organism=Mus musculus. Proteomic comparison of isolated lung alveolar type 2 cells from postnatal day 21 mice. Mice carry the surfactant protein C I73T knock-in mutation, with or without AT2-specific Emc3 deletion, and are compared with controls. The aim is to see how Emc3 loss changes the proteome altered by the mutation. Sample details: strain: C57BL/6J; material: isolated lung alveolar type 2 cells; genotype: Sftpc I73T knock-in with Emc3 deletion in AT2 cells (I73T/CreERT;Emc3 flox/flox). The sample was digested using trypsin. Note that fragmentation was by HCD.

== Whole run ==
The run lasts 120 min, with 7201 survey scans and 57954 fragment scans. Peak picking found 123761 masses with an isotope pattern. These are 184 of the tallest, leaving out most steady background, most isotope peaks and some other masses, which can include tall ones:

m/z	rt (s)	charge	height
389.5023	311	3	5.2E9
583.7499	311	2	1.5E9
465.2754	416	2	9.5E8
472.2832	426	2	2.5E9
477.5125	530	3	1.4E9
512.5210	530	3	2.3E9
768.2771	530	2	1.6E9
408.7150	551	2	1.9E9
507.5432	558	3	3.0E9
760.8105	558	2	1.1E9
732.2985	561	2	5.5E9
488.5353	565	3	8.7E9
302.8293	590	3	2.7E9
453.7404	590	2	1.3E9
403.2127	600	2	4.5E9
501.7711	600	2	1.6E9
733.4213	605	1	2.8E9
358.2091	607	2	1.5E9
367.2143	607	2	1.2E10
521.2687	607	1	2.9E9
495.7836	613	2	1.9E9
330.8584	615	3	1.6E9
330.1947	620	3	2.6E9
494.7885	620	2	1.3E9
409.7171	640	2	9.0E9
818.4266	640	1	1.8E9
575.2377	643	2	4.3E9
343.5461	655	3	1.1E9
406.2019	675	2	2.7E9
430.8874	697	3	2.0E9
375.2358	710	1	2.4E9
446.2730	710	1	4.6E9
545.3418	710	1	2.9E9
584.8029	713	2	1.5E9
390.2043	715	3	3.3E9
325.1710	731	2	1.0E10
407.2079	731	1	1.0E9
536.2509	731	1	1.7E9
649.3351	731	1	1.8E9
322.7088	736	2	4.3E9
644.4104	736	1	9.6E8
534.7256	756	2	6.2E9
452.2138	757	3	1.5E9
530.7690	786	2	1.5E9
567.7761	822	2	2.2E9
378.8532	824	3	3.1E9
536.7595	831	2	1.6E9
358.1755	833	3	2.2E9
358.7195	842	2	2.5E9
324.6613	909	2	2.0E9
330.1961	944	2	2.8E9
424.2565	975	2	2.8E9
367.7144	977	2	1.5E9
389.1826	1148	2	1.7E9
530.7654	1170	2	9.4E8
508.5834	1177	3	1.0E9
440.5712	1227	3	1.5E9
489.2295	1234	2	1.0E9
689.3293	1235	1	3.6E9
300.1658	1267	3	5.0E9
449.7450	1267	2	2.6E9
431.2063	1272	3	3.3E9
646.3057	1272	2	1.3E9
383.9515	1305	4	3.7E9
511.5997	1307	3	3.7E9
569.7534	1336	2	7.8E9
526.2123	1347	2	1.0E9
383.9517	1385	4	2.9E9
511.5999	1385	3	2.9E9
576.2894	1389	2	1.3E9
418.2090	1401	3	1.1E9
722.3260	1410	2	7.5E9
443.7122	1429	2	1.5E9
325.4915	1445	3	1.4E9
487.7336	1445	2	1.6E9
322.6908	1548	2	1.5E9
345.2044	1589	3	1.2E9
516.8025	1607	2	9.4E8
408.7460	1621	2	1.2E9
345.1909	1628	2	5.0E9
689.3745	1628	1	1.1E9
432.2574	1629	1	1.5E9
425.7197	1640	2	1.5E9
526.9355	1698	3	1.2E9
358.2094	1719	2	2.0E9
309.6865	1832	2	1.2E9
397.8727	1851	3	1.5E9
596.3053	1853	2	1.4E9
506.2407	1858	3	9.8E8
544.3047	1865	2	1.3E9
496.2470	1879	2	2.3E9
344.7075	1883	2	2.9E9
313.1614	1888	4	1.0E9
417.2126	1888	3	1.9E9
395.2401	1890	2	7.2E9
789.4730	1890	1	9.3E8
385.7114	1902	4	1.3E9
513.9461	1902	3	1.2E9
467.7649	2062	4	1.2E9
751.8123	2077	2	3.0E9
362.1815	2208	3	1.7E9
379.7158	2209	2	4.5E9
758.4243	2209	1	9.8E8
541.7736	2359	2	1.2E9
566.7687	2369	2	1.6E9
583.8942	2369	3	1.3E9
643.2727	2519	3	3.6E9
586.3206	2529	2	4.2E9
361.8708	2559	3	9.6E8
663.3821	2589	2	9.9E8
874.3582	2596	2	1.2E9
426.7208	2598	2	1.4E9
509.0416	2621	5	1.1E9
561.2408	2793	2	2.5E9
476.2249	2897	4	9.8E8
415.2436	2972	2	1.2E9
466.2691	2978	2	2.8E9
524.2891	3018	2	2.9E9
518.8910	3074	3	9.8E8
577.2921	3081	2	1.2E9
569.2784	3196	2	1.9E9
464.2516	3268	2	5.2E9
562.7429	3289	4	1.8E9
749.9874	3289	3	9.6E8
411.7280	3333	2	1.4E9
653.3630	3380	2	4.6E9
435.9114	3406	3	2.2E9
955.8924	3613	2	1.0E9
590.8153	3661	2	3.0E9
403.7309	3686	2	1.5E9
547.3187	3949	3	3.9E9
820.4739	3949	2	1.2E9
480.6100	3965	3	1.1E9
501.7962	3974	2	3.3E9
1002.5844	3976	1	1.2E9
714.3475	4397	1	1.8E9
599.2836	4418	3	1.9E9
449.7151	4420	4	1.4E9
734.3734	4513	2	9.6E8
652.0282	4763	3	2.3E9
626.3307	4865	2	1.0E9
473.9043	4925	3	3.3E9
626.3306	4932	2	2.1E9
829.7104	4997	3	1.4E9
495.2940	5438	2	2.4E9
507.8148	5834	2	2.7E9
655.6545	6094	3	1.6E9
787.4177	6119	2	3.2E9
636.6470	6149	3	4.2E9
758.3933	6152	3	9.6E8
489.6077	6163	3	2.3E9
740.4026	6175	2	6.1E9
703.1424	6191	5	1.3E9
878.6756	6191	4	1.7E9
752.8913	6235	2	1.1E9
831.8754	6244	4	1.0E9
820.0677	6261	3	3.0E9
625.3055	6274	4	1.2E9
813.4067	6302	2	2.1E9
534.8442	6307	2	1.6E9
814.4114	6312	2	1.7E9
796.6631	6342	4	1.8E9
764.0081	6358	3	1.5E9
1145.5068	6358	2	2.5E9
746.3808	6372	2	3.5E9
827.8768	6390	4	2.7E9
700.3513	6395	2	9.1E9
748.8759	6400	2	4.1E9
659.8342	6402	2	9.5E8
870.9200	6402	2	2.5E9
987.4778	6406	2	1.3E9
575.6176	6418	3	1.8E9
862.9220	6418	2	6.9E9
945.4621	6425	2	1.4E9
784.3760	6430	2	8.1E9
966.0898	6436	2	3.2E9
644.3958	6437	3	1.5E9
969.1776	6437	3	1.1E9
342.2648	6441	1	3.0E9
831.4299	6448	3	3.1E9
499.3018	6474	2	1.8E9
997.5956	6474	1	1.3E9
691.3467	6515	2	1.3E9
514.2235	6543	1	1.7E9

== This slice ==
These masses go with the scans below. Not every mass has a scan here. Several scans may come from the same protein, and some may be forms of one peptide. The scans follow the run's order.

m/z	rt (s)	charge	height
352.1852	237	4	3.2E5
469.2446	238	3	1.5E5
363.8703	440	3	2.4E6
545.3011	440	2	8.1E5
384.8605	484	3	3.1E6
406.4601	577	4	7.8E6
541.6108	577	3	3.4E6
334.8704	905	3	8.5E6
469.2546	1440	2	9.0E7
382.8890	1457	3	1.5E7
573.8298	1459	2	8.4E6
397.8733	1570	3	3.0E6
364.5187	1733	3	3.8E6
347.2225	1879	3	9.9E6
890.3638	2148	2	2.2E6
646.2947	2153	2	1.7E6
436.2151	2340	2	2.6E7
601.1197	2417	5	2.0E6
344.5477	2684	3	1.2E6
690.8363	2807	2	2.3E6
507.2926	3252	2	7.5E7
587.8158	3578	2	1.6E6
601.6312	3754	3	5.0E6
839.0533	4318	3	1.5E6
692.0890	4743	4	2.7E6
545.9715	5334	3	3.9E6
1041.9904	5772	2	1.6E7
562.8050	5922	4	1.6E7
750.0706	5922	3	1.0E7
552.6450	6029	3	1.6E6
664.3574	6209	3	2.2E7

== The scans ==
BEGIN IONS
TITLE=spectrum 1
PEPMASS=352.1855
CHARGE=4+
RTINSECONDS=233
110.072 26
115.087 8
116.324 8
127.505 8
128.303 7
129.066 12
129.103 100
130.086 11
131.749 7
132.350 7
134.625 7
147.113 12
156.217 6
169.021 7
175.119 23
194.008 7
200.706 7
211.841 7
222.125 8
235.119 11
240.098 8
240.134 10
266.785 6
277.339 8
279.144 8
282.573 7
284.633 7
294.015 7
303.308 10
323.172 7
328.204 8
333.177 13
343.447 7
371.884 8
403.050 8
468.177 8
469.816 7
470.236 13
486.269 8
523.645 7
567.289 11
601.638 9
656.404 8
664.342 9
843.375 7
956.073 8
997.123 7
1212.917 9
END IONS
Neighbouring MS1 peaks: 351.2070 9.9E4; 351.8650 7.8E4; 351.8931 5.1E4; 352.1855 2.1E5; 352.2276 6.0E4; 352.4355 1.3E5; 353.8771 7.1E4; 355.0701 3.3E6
Explained peaks: y1 147.113, y3 333.177, y4 470.236, y5 567.289, y6 664.342, b4 486.269, y1-H2O 129.103, y1-NH3 130.086, b2-NH3 240.134, QPP internal 323.172, immonium H 110.072
Best hit: QKTQQQPPHGEK
Assignment confidence: very strong

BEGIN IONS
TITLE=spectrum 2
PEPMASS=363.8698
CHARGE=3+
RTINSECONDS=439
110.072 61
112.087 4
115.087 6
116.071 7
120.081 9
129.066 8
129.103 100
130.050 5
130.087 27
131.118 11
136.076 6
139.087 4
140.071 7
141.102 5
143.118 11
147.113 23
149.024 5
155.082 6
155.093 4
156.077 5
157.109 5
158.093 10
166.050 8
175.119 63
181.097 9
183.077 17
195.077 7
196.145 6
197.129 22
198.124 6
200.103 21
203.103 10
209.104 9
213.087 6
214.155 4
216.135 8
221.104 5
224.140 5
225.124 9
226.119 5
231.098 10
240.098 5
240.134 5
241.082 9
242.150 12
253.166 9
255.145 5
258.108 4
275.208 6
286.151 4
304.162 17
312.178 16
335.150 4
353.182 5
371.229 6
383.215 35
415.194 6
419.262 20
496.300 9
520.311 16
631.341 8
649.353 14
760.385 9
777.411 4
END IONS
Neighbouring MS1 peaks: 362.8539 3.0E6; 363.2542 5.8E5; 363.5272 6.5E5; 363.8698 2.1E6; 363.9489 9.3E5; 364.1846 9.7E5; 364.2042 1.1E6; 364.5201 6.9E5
Explained peaks: y1 147.113, y2 275.208, y4 419.262, y5 520.311, y6 649.353, y7 777.411, b2 200.103, y1-H2O 129.103, y1-NH3 130.087, y6-H2O 631.341, y7-NH3 760.385, b2-NH3 183.077
Best hit: AQLQETGSKK
Assignment confidence: very strong

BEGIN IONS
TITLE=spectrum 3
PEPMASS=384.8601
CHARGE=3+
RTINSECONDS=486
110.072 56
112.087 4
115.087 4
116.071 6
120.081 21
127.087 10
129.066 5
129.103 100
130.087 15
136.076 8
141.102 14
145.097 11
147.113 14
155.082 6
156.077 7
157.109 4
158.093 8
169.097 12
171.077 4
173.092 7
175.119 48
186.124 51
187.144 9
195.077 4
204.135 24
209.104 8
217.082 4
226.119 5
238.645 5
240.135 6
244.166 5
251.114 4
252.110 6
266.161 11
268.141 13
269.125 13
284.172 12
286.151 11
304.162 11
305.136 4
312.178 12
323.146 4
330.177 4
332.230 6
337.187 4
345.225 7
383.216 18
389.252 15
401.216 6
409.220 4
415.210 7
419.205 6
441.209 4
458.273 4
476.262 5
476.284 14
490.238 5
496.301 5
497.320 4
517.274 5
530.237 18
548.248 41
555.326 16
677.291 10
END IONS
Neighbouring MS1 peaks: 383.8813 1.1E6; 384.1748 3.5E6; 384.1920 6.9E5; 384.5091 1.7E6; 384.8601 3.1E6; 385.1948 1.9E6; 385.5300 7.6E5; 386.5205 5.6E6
Explained peaks: y1 147.113, y2 204.135, y3 332.230, y4 389.252, y5 476.284, y5++ 238.645, b2 286.151, b4 548.248, b5 677.291, y1-H2O 129.103, y1-NH3 130.087, y2-H2O 186.124, y5-H2O 458.273, b2-H2O 268.141, b2-NH3 269.125, b3-H2O 415.210, b4-H2O 530.237, SGKG internal 330.177, RFD internal 419.205, immonium R-NH3 112.087, immonium F 120.081
Best hit: ERFDESGKGK
Assignment confidence: very strong

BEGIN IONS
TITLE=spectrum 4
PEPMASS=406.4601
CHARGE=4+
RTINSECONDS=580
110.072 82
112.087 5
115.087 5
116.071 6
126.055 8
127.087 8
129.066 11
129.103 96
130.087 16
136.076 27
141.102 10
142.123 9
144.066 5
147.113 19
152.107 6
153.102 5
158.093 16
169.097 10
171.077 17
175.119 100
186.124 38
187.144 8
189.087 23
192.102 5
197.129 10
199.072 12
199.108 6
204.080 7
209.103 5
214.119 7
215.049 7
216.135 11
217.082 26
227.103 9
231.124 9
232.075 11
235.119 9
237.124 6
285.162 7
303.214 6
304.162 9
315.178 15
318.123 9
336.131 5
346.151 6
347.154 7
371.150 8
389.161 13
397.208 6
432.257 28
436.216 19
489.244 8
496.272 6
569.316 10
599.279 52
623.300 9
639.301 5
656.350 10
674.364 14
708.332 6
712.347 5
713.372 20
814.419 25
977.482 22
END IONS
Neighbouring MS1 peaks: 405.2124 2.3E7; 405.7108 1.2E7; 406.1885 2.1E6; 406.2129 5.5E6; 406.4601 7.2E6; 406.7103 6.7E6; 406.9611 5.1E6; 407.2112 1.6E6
Explained peaks: y1 175.119, y2 304.162, y3 432.257, y4 569.316, y4++ 285.162, y5 656.350, y6 713.372, y7 814.419, y8 977.482, y8++ 489.244, y1-NH3 158.093, b2-H2O 197.129, a2 187.144, immonium H 110.072, immonium R-NH3 112.087, immonium Y 136.076
Best hit: LTDTSKYTGSHKER
Assignment confidence: very strong

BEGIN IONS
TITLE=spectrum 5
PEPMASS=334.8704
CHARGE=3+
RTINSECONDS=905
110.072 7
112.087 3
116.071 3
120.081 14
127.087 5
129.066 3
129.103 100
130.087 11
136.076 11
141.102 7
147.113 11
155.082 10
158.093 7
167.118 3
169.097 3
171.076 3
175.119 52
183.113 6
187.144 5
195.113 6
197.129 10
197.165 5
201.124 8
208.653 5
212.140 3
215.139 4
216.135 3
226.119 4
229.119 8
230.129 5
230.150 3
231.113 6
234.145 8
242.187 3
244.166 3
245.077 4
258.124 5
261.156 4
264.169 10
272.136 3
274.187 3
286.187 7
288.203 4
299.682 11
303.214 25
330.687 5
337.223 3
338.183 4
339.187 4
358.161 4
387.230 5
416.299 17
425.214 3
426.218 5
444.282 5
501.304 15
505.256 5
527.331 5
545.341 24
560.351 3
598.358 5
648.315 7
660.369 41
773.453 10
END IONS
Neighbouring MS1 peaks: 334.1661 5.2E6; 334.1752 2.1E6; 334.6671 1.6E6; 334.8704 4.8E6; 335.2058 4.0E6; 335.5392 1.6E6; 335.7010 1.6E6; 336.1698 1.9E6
Explained peaks: y1 175.119, y2 303.214, y3 416.299, y3++ 208.653, y4 545.341, y5 660.369, y5++ 330.687, y6 773.453, y6++ 387.230, b2 230.150, y1-NH3 158.093, y2-NH3 286.187, y4-H2O 527.331, y4-H2O++ 264.169, b2-H2O 212.140, LDE internal 358.161, immonium R-NH3 112.087
Best hit: TKLDELKR
Assignment confidence: strong

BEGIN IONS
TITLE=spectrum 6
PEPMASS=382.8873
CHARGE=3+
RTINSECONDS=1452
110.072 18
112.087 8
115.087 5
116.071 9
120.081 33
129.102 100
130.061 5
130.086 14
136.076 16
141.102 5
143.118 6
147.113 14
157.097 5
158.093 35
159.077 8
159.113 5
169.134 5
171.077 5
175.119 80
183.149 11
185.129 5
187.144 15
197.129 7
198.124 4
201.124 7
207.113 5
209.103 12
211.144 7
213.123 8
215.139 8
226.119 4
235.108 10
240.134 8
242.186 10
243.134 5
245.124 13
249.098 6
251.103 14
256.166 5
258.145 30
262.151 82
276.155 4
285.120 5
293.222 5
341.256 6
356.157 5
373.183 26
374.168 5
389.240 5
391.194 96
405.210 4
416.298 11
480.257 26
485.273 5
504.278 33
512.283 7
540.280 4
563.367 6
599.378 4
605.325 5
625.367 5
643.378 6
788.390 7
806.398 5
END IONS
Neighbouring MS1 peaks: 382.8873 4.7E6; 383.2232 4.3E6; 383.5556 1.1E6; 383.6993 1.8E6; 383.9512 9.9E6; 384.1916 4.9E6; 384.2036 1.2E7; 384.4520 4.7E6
Explained peaks: y1 175.119, y2 262.151, y3 391.194, y4 504.278, y5 605.325, y7 806.398, b2 242.186, b3 341.256, b6 643.378, y1-NH3 158.093, y2-NH3 245.124, y3-H2O 373.183, y3-NH3 374.168, y7-H2O 788.390, b6-H2O 625.367, TL-CO internal 187.144, TL-H2O internal 197.129, TL internal 215.139, LE internal 243.134, immonium R-NH3 112.087
Best hit: IKVSNTLESR
Assignment confidence: very strong

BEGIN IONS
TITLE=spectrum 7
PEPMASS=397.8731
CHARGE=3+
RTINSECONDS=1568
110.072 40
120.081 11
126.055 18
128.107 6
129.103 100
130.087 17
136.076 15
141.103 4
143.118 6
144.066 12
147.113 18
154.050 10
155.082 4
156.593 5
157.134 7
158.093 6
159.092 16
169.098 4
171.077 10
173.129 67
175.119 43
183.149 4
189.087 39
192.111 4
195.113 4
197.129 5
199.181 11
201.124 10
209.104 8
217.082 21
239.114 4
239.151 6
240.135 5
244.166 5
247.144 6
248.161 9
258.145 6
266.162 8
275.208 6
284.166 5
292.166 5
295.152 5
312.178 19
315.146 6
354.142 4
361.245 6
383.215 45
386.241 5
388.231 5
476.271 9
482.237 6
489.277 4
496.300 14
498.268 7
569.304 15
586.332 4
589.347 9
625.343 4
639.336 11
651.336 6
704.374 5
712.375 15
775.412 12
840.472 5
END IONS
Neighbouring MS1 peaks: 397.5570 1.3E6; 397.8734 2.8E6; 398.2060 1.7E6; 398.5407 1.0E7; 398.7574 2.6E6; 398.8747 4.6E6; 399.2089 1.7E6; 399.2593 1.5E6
Explained peaks: y1 147.113, y2 275.208, y4 589.347, y5 704.374, y6 775.412, b2 201.124, y1-H2O 129.103, y1-NH3 130.087, y3-NH3 386.241, a2 173.129, immonium W 159.092
Best hit: SLSEADWQKK
Assignment confidence: very strong
Probably mixed in: DTHKSEIAHR (3+), giving y1 175.119, b2 217.082, y2 312.178, b3 354.142, y3 383.215, b4 482.237, y4 496.300, y5 625.343, y6 712.375, y7 840.472

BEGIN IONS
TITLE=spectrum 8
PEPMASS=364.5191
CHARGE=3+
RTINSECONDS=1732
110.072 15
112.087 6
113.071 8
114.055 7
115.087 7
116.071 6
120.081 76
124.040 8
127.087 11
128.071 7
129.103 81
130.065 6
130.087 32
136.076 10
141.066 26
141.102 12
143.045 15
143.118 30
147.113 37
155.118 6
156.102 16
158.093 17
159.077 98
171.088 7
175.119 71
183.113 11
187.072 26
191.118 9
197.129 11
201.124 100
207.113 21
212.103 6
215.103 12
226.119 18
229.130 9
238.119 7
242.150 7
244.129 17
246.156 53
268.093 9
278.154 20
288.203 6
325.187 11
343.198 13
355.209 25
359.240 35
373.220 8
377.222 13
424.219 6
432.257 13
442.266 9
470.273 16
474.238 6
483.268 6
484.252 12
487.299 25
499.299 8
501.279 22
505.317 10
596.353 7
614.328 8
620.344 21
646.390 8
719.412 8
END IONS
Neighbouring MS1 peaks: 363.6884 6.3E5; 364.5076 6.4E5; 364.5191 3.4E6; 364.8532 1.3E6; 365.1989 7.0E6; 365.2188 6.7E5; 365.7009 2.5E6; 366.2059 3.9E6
Explained peaks: y1 147.113, y2 278.154, y3 377.222, y4 505.317, y5 620.344, y6 719.412, b2 187.072, y1-H2O 129.103, y1-NH3 130.087, a2 159.077, VDK internal 343.198, VDKV internal 442.266, DKVM internal 474.238
Best hit: DADAVDKVMK
Assignment confidence: very strong

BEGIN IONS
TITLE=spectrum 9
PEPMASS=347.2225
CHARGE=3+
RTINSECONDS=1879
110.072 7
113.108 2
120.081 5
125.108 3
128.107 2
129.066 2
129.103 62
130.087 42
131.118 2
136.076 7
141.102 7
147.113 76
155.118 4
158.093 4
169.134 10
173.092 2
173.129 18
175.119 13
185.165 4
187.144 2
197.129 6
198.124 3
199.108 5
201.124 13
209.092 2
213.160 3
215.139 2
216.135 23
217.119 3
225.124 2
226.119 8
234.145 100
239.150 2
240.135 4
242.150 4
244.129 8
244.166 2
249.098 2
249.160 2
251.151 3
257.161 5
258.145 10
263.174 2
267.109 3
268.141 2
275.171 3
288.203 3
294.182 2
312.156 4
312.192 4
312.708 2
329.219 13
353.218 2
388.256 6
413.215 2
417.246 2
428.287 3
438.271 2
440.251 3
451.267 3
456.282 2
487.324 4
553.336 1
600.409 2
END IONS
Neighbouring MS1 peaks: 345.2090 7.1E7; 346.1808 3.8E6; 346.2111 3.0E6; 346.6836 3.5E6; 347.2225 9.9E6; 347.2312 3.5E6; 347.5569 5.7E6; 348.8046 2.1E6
Explained peaks: y1 147.113, y2 275.171, y3 388.256, y4 487.324, y4++ 244.166, y5 600.409, b2 197.129, b3 312.156, b4 440.251, b5 553.336, y1-H2O 129.103, y1-NH3 130.087, y2-H2O 257.161, y2-NH3 258.145, b8-H2O++ 438.271, a2 169.134, VDKI internal 456.282
Best hit: PVDKIVLQK
Assignment confidence: very strong

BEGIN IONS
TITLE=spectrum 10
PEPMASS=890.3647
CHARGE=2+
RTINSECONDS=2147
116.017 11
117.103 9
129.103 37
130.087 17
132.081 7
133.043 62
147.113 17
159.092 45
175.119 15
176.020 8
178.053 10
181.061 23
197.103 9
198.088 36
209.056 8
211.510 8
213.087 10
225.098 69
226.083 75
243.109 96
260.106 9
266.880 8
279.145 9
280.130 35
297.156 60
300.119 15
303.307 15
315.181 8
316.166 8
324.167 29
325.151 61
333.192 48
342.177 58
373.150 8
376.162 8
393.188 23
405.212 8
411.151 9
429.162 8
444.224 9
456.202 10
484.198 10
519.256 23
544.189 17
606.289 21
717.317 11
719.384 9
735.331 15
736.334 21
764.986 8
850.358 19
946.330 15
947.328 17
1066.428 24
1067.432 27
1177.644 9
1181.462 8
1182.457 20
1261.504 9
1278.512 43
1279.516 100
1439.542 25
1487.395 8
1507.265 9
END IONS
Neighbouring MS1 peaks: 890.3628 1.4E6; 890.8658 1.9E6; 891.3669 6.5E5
Explained peaks: y1 147.113, y2 333.192, y4 519.256, y5 606.289, y6 735.331, y7 850.358, y9 1066.428, y10 1181.462, y11 1278.512, b2 243.109, b3 342.177, y1-H2O 129.103, y1-NH3 130.087, y2-H2O 315.181, y2-NH3 316.166, y3-H2O 444.224, y6-H2O 717.317, b2-H2O 225.098, b2-NH3 226.083, b3-H2O 324.167, b3-NH3 325.151, b4-H2O 484.198, PD internal 213.087, VC[Carbamidomethyl] internal 260.106, PDS internal 300.119, GEW internal 373.150, PDSE internal 429.162, PDSED internal 544.189, immonium C(cam) 133.043, immonium W 159.092, y9 iso1 1067.432
Best hit: QNVC[Carbamidomethyl]PDSEDESGEWK
Assignment confidence: very strong

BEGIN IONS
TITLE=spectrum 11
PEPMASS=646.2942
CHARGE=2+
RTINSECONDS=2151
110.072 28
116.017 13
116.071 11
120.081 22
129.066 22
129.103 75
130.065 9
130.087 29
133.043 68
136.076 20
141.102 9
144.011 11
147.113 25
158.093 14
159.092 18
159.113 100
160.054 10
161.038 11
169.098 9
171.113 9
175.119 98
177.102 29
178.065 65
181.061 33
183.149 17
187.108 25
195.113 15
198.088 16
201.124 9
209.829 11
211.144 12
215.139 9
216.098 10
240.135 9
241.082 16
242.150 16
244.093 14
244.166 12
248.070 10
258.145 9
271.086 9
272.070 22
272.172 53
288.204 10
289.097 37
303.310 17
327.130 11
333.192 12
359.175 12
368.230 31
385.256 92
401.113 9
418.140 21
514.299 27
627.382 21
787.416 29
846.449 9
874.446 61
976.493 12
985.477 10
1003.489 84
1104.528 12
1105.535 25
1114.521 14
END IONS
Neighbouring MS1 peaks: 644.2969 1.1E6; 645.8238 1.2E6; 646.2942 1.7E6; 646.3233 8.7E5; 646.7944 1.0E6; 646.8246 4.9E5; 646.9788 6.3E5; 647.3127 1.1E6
Explained peaks: y1 175.119, y2 288.204, y3 385.256, y4 514.299, y5 627.382, y6 787.416, y7 874.446, y8 1003.489, b2 289.097, b3 418.140, y1-NH3 158.093, y3-NH3 368.230, y8-H2O 985.477, y9-NH3 1114.521, b2-H2O 271.086, b2-NH3 272.070, b3-NH3 401.113, a1 133.043, PI-CO internal 183.149, PI internal 211.144, SC[Carbamidomethyl] internal 248.070
Best hit: C[Carbamidomethyl]QESC[Carbamidomethyl]IEPIR
Assignment confidence: very strong

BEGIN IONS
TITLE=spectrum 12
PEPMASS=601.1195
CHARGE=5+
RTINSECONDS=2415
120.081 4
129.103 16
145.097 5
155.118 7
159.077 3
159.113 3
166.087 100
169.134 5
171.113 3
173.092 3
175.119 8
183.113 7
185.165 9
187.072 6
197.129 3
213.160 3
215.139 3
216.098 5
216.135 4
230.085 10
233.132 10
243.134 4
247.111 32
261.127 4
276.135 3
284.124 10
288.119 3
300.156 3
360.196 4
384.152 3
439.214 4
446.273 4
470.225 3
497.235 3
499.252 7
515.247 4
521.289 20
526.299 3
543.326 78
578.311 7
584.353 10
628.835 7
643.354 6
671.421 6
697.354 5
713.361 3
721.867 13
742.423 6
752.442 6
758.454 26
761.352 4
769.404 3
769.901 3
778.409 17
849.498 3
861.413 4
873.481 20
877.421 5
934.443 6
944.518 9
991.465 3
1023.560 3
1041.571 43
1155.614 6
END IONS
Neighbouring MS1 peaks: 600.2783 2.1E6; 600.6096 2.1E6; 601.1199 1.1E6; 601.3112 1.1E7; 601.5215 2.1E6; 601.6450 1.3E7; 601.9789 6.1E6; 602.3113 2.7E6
Explained peaks: y1 175.119, y5 584.353, y7 752.442, y8 849.498, b2 213.160, b15++ 769.404, a2 185.165, b15++ iso1 769.901
Best hit: IVTAAGAENIQKPDEKVDESGPPAPSKPR
Assignment confidence: weak

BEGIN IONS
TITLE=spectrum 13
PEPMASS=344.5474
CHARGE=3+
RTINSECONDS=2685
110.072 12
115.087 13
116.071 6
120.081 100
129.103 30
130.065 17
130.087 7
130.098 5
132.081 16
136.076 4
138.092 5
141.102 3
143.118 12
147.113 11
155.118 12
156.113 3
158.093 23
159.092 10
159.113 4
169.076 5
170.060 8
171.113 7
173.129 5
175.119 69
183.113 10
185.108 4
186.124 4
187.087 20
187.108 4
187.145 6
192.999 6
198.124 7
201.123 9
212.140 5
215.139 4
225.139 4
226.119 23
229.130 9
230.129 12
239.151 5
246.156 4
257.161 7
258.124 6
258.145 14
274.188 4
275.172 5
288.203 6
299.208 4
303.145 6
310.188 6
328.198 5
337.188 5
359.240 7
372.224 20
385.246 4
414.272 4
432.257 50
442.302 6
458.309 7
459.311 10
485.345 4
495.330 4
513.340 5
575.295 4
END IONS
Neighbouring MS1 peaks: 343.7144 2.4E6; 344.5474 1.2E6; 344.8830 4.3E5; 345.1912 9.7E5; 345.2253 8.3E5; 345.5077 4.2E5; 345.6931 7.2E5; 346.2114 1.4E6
Explained peaks: y1 147.113, y2 275.172, y2++ 138.092, y3 372.224, b4 442.302, b5 513.340, y1-H2O 129.103, y1-NH3 130.087, y2-H2O 257.161, y2-NH3 258.145, b2-H2O 212.140, b5-H2O 495.330, a5 485.345, TLVA internal 385.246, immonium F 120.081
Best hit: KTLVAFPQK
Assignment confidence: very strong

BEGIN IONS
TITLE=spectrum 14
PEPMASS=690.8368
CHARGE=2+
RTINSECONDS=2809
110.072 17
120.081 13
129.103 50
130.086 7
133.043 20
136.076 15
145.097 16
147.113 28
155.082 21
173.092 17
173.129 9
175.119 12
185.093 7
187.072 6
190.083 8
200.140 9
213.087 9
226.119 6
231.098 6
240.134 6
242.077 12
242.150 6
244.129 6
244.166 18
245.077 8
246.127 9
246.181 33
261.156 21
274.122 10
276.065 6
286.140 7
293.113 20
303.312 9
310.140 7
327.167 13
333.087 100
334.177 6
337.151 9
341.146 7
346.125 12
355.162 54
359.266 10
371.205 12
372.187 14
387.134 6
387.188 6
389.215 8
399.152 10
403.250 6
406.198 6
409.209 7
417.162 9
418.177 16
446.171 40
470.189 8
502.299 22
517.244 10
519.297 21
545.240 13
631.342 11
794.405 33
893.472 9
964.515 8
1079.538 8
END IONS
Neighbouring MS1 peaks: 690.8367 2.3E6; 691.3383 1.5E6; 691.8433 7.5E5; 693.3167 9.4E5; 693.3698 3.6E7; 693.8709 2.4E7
Explained peaks: y1 147.113, y2 261.156, y3 389.215, y4 502.299, y5 631.342, y6 794.405, y7 893.472, y8 964.515, y9 1079.538, b2 173.092, b4 417.162, y1-H2O 129.103, y1-NH3 130.086, y2-NH3 244.129, y3-H2O 371.205, y3-NH3 372.187, b2-H2O 155.082, b4-H2O 399.152, b5-H2O 470.189, a2 145.097, DAV internal 286.140, AVY internal 334.177, TED internal 346.125, YEL internal 406.198, immonium Y 136.076
Best hit: ATEDAVYELQNK
Assignment confidence: very strong

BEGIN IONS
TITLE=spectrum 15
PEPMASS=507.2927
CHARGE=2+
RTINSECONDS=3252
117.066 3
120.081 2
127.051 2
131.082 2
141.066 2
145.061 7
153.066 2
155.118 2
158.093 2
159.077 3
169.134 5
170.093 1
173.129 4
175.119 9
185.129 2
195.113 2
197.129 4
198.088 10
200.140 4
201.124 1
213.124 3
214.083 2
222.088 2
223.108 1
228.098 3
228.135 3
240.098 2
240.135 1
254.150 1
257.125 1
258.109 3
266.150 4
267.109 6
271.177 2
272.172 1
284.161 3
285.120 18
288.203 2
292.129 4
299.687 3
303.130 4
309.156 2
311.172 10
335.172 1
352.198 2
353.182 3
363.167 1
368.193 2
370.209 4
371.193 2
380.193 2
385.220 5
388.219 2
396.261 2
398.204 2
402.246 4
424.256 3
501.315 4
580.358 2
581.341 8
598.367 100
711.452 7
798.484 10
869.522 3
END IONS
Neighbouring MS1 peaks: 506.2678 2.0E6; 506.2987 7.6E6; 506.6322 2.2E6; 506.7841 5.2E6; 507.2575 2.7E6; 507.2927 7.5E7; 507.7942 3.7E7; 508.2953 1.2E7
Explained peaks: y1 175.119, y2 288.203, y3 402.246, y4 501.315, y5 598.367, y5++ 299.687, y6 711.452, y7 798.484, y8 869.522, b2 145.061, b4 303.130, y1-NH3 158.093, y2-NH3 271.177, y3-NH3 385.220, y5-NH3 581.341, b2-H2O 127.051, b3-H2O 198.088, b4-H2O 285.120, b5-H2O 398.204, a2 117.066, SA-CO internal 131.082, SA-H2O internal 141.066, SA internal 159.077, PV-CO internal 169.134, SI-CO internal 173.129, PV internal 197.129, NL-CO internal 200.140, SI internal 201.124, NL internal 228.135, PVN internal 311.172, IPVN internal 424.256
Best hit: GSASIPVNLR
Assignment confidence: very strong

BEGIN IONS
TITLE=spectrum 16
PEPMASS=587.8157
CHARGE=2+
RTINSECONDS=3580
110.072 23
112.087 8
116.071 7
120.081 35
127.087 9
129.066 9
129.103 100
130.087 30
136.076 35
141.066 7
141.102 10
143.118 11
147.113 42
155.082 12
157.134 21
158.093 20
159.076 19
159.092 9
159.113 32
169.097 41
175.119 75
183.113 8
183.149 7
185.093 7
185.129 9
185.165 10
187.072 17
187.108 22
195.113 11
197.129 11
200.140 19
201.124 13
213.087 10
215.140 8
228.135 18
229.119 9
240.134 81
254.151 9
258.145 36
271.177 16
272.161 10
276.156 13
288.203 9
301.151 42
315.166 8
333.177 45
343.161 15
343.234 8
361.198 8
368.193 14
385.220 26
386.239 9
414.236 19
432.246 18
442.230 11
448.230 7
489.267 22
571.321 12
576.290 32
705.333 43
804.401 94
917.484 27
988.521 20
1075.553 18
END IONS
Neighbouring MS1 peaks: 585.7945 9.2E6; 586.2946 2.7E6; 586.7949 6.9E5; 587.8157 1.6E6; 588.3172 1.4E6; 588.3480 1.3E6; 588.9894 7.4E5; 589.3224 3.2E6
Explained peaks: y1 175.119, y2 361.198, y3 448.230, y4 576.290, y5 705.333, y6 804.401, y7 917.484, y8 988.521, y9 1075.553, b2 187.108, b3 258.145, y1-NH3 158.093, b2-H2O 169.097, b3-H2O 240.134, a2 159.113, SA-H2O internal 141.066, AI-CO internal 157.134, SA internal 159.076, AI internal 185.129, VE-CO internal 201.124, VE internal 229.119, SAI-H2O internal 254.151, SAI internal 272.161, immonium R-NH3 112.087, immonium W 159.092
Best hit: VSAIVEQSWR
Assignment confidence: very strong

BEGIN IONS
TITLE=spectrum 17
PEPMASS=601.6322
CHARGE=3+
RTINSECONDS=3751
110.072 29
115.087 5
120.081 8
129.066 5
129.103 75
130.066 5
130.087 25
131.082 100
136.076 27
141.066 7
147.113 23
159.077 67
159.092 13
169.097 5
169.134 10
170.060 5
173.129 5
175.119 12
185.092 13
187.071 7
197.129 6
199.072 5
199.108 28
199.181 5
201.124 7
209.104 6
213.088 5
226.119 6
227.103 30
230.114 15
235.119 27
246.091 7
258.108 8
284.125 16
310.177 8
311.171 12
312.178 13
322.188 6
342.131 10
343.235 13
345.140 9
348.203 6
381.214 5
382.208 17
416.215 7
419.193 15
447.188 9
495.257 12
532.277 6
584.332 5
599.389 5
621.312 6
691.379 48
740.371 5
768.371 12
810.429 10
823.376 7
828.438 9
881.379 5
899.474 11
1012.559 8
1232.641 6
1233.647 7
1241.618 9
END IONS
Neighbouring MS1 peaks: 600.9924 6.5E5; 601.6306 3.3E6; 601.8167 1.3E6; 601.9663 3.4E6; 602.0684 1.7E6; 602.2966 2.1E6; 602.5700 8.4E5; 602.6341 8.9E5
Explained peaks: y1 147.113, y2 310.177, y3 381.214, y4 495.257, y6 691.379, y7 828.438, y8 899.474, y9 1012.559, y11 1232.641, b2 159.077, b3 230.114, b4 345.140, y1-H2O 129.103, y1-NH3 130.087, b2-H2O 141.066, a2 131.082, PV-CO internal 169.134, DP-CO internal 185.092, AD internal 187.071, PV internal 197.129, PE-CO internal 199.108, AH internal 209.104, DP internal 213.088, PE internal 227.103, HP internal 235.119, AAD internal 258.108, ADP internal 284.125, PVN internal 311.171, LAH internal 322.188, DPE internal 342.131, PVNA internal 382.208, PEGY internal 447.188, immonium H 110.072, immonium Y 136.076, y11 iso1 1233.647
Best hit: SAADPEGYLAHPVNAYK
Assignment confidence: very strong

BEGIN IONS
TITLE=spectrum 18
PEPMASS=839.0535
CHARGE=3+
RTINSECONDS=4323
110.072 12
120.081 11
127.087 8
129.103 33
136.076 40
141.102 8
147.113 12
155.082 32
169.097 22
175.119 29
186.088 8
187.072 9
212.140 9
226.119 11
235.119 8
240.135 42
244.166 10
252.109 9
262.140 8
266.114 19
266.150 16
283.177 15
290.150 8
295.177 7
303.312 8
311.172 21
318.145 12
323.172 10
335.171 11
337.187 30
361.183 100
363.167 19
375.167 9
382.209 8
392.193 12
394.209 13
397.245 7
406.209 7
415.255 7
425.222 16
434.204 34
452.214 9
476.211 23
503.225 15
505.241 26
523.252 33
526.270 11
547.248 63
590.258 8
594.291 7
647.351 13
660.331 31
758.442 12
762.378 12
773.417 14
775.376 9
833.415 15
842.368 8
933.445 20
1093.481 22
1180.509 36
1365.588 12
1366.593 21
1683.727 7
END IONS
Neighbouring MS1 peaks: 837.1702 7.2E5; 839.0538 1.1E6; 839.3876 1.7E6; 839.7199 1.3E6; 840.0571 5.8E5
Explained peaks: y1 175.119, y3 361.183, y4 476.211, y5 547.248, y6 660.331, y7 773.417, y8 933.445, y9 1093.481, y10 1180.509, y12 1365.588, b2 187.072, b5 452.214, b6 523.252, b9 762.378, b10 833.415, b3-H2O 266.114, b4-H2O 363.167, b5-H2O 434.204, b6-H2O 505.241, GP-CO internal 127.087, PA-CO internal 141.102, GP internal 155.082, PA internal 169.097, GQ internal 186.088, APG internal 226.119, PAA internal 240.135, PPA internal 266.150, AAPA internal 311.172, PGY internal 318.145, GPPA internal 323.172, PPAA internal 337.187, PGYG internal 375.167, PGYGQ internal 503.225, PGYGQS internal 590.258, immonium Y 136.076
Best hit: EGPPAAPAAAPGYGQSC[Carbamidomethyl]C[Carbamidomethyl]LIADGER
Assignment confidence: very strong

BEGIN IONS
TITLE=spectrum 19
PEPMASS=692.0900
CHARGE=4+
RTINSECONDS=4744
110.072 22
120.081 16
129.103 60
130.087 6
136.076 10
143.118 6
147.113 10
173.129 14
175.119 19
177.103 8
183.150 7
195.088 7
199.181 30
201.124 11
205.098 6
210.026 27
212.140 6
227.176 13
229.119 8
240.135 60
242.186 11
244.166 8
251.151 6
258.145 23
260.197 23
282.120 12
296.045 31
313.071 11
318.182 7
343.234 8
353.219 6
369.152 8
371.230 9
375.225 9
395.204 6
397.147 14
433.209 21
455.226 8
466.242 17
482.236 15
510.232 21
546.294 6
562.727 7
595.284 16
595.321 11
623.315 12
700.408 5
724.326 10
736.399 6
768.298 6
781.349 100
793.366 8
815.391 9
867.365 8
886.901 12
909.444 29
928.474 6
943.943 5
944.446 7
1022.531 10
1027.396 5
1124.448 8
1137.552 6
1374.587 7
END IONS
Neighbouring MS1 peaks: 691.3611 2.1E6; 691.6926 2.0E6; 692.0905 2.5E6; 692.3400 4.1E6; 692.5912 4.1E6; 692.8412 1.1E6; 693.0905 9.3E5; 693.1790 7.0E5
Explained peaks: y1 175.119, y4 466.242, y5 595.284, y6 724.326, y7 781.349, y8 909.444, y8++ 455.226, y9 1022.531, y10 1137.552, y17++ 886.901, b3 258.145, b4 371.230, b25+++ 815.391, b3-H2O 240.135, b4-H2O 353.219, a4 343.234, SI-CO internal 173.129, GH internal 195.088, II-CO internal 199.181, SI internal 201.124, II internal 227.176, LD internal 229.119, LK internal 242.186, HL internal 251.151, SGH internal 282.120, SGHL internal 395.204, DSGH internal 397.147, immonium H 110.072, immonium F 120.081
Best hit: GSIILDSGHLSTASSSDDLKGEEGSFR
Assignment confidence: strong

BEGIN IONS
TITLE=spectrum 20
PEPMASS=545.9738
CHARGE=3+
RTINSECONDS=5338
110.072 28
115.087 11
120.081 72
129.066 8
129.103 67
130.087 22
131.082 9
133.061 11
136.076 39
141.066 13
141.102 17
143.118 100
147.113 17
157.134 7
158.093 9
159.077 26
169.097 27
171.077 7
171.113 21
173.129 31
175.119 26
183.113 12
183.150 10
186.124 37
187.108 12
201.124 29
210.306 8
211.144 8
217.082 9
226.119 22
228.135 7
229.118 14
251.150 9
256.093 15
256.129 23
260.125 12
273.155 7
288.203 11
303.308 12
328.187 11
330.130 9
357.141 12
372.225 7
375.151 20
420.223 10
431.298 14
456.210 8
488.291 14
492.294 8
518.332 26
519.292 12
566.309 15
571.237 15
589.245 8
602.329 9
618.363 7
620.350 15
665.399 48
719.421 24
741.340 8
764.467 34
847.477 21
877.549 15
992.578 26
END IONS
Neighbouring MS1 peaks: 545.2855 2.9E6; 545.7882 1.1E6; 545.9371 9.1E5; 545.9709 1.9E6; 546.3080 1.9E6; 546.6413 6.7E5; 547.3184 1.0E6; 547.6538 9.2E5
Explained peaks: y1 147.113, y3 431.298, y4 518.332, y5 665.399, y6 764.467, y7 877.549, y8 992.578, b2 171.113, y1-H2O 129.103, y1-NH3 130.087, b8-H2O 741.340, a2 143.118, TGT internal 260.125, VDI internal 328.187, DVD internal 330.130, SK[Carbamidomethyl]V internal 372.225, TGTD internal 375.151, FSK[Carbamidomethyl] internal 420.223, VFSK[Carbamidomethyl] internal 519.292, immonium F 120.081
Best hit: AVTGTDVDIVFSK[Carbamidomethyl]VK
Assignment confidence: moderate

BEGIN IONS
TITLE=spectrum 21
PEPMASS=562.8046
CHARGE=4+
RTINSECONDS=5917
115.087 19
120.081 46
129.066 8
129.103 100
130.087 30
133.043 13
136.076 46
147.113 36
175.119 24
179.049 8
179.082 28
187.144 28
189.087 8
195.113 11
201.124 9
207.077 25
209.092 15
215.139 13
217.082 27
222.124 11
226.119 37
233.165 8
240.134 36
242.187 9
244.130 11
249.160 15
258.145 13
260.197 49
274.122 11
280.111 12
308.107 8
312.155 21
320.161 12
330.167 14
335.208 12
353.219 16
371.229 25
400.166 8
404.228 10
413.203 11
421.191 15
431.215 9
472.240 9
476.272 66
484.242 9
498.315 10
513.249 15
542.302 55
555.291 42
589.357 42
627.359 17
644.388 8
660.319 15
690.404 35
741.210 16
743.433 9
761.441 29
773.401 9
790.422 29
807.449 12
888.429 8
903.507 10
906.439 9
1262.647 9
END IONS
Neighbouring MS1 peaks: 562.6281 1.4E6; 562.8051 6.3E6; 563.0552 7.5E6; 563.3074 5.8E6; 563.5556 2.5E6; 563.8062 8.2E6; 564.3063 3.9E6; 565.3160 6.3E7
Explained peaks: y1 147.113, y2 260.197, y4 476.272, y5 589.357, y6 690.404, y7 761.441, b2 258.145, b3 371.229, b7 906.439, b10 1262.647, y1-H2O 129.103, y1-NH3 130.087, y2-H2O 242.187, y7-H2O 743.433, b2-H2O 240.134, b3-H2O 353.219, b4-H2O 513.249, b5-H2O 660.319, b6-H2O 773.401, b7-H2O 888.429, ISE-H2O internal 312.155, ISE internal 330.167, LC[Carbamidomethyl]F internal 421.191, TISE internal 431.215, DKVE internal 472.240, immonium F 120.081, immonium C(cam) 133.043
Best hit: EKLC[Carbamidomethyl]FLDKVEPQATISEIK
Assignment confidence: very strong

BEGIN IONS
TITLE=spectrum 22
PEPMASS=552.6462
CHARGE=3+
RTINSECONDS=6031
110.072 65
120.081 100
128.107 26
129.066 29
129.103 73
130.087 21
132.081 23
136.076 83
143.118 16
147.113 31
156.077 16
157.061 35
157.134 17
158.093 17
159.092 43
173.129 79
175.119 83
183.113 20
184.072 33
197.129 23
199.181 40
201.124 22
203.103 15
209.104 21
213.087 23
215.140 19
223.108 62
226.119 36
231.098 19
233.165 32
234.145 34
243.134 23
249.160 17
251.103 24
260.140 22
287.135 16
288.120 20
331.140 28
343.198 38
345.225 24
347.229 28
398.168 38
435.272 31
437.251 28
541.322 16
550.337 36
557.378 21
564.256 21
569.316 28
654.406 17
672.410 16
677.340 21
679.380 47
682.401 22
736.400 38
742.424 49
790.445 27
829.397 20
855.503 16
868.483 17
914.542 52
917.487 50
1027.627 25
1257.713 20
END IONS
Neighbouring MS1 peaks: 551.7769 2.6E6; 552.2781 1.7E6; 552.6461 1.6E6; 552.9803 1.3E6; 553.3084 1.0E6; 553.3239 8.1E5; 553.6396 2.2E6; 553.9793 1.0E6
Explained peaks: y1 175.119, y3 437.251, y4 550.337, y5 679.380, b4 435.272, b7 736.400, y1-NH3 158.093, a2 157.134, immonium H 110.072, immonium Y 136.076
Best hit: AIIHVSDIQELYVR
Assignment confidence: strong
Probably mixed in: RVNQAIWLLC[Carbamidomethyl]TGAR (3+), giving y5 564.256, b5 569.316, y6 677.340, b6 682.401, b7 868.483

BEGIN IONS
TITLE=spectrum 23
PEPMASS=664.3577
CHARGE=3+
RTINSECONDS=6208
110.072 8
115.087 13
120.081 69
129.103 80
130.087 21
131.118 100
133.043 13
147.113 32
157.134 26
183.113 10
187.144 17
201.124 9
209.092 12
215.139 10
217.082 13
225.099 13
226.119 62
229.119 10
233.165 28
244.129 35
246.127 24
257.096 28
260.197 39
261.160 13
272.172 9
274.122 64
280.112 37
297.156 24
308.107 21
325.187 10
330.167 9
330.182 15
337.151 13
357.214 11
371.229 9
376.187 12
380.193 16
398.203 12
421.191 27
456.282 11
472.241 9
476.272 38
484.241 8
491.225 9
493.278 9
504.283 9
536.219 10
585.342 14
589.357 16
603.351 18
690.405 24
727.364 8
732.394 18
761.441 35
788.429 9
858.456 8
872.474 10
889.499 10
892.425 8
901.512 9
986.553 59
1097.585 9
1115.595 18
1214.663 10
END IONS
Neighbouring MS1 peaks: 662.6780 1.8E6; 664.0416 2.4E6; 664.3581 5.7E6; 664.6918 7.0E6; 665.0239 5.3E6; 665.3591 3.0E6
Relative to scan 21, this peptide measures about 257.14 Da lighter. The peaks in common include scan 21's y1, y2, y4, y5, y6 and y7.
Explained peaks: y1 147.113, y2 260.197, y4 476.272, y5 589.357, y6 690.405, y7 761.441, y8 889.499, y9 986.553, y10 1115.595, y11 1214.663, b2 274.122, b3 421.191, y1-H2O 129.103, y1-NH3 130.087, y3-H2O 371.229, y8-NH3 872.474, y10-H2O 1097.585, b6-H2O++ 380.193, b7-H2O 858.456, a2 246.127, PQA internal 297.156, ISE internal 330.167, LDK internal 357.214, FLD internal 376.187, PQAT internal 398.203, LDKV internal 456.282, DKVE internal 472.241, FLDK internal 504.283, C[Carbamidomethyl]FLD internal 536.219, immonium F 120.081, immonium C(cam) 133.043
Best hit: LC[Carbamidomethyl]FLDKVEPQATISEIK
Assignment confidence: very strong

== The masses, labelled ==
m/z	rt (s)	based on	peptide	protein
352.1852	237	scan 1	QKTQQQPPHGEK	Vars1
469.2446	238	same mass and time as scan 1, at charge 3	QKTQQQPPHGEK	Vars1
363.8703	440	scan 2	AQLQETGSKK	Evpl
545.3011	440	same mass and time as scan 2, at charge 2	AQLQETGSKK	Evpl
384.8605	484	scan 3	ERFDESGKGK	Tppp3 (or a close relative)
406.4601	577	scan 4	LTDTSKYTGSHKER	Tppp3
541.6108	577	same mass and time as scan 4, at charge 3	LTDTSKYTGSHKER	Tppp3
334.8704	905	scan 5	TKLDELKR	Nucb1
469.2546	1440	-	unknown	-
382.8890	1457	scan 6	IKVSNTLESR	Atp6v1e1 (or a close relative)
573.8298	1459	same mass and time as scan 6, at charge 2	IKVSNTLESR	Atp6v1e1 (or a close relative)
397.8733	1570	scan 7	SLSEADWQKK	Msrb2
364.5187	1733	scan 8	DADAVDKVMK	S100a1
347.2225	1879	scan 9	PVDKIVLQK	Hnrnpa2b1
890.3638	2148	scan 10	QNVC[Carbamidomethyl]PDSEDESGEWK	Enpep
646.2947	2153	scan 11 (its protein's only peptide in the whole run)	C[Carbamidomethyl]QESC[Carbamidomethyl]IEPIR	Krtap13-23 (or a close relative), a contaminant (rests on one peptide)
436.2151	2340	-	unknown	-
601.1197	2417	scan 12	IVTAAGAENIQKPDEKVDESGPPAPSKPR (uncertain)	Pds5a, if the peptide is right
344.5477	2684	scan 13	KTLVAFPQK	Ndufv3
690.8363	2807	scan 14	ATEDAVYELQNK	Evpl
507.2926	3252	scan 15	GSASIPVNLR	Enpep
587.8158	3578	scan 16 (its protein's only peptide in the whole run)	VSAIVEQSWR	Ube2a (rests on one peptide)
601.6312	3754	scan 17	SAADPEGYLAHPVNAYK	P4ha2
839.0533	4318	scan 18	EGPPAAPAAAPGYGQSC[Carbamidomethyl]C[Carbamidomethyl]LIADGER	Sap30l
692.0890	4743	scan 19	GSIILDSGHLSTASSSDDLKGEEGSFR	Myo18a
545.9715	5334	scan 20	AVTGTDVDIVFSK[Carbamidomethyl]VK (uncertain)	Tppp3, if the peptide is right
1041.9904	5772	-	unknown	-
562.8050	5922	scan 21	EKLC[Carbamidomethyl]FLDKVEPQATISEIK	Tecr
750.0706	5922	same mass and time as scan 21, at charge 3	EKLC[Carbamidomethyl]FLDKVEPQATISEIK	Tecr
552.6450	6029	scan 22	AIIHVSDIQELYVR	Nup210
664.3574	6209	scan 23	LC[Carbamidomethyl]FLDKVEPQATISEIK	Tecr

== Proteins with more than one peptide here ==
- Scans 2 and 14: 2 peptides of Envoplakin (Evpl, Q9D952). These scans cover residues 1216-1225 and 1347-1358 of its 2035 residues.
- Scans 3 and 4: 2 peptides of Tubulin polymerization-promoting protein family member 3 (Tppp3, Q9CRB6). These scans cover residues 125-146 of its 176 residues. 1 of the peptides could also come from a close relative. Scan 20 may belong here too.
- Scans 10 and 15: 2 peptides of Glutamyl aminopeptidase (Enpep, P16406). These scans cover residues 67-81 and 765-774 of its 945 residues.
- Scans 21 and 23: 2 peptides of Very-long-chain enoyl-CoA reductase (Tecr, Q9CY27). These scans cover residues 15-33 of its 308 residues.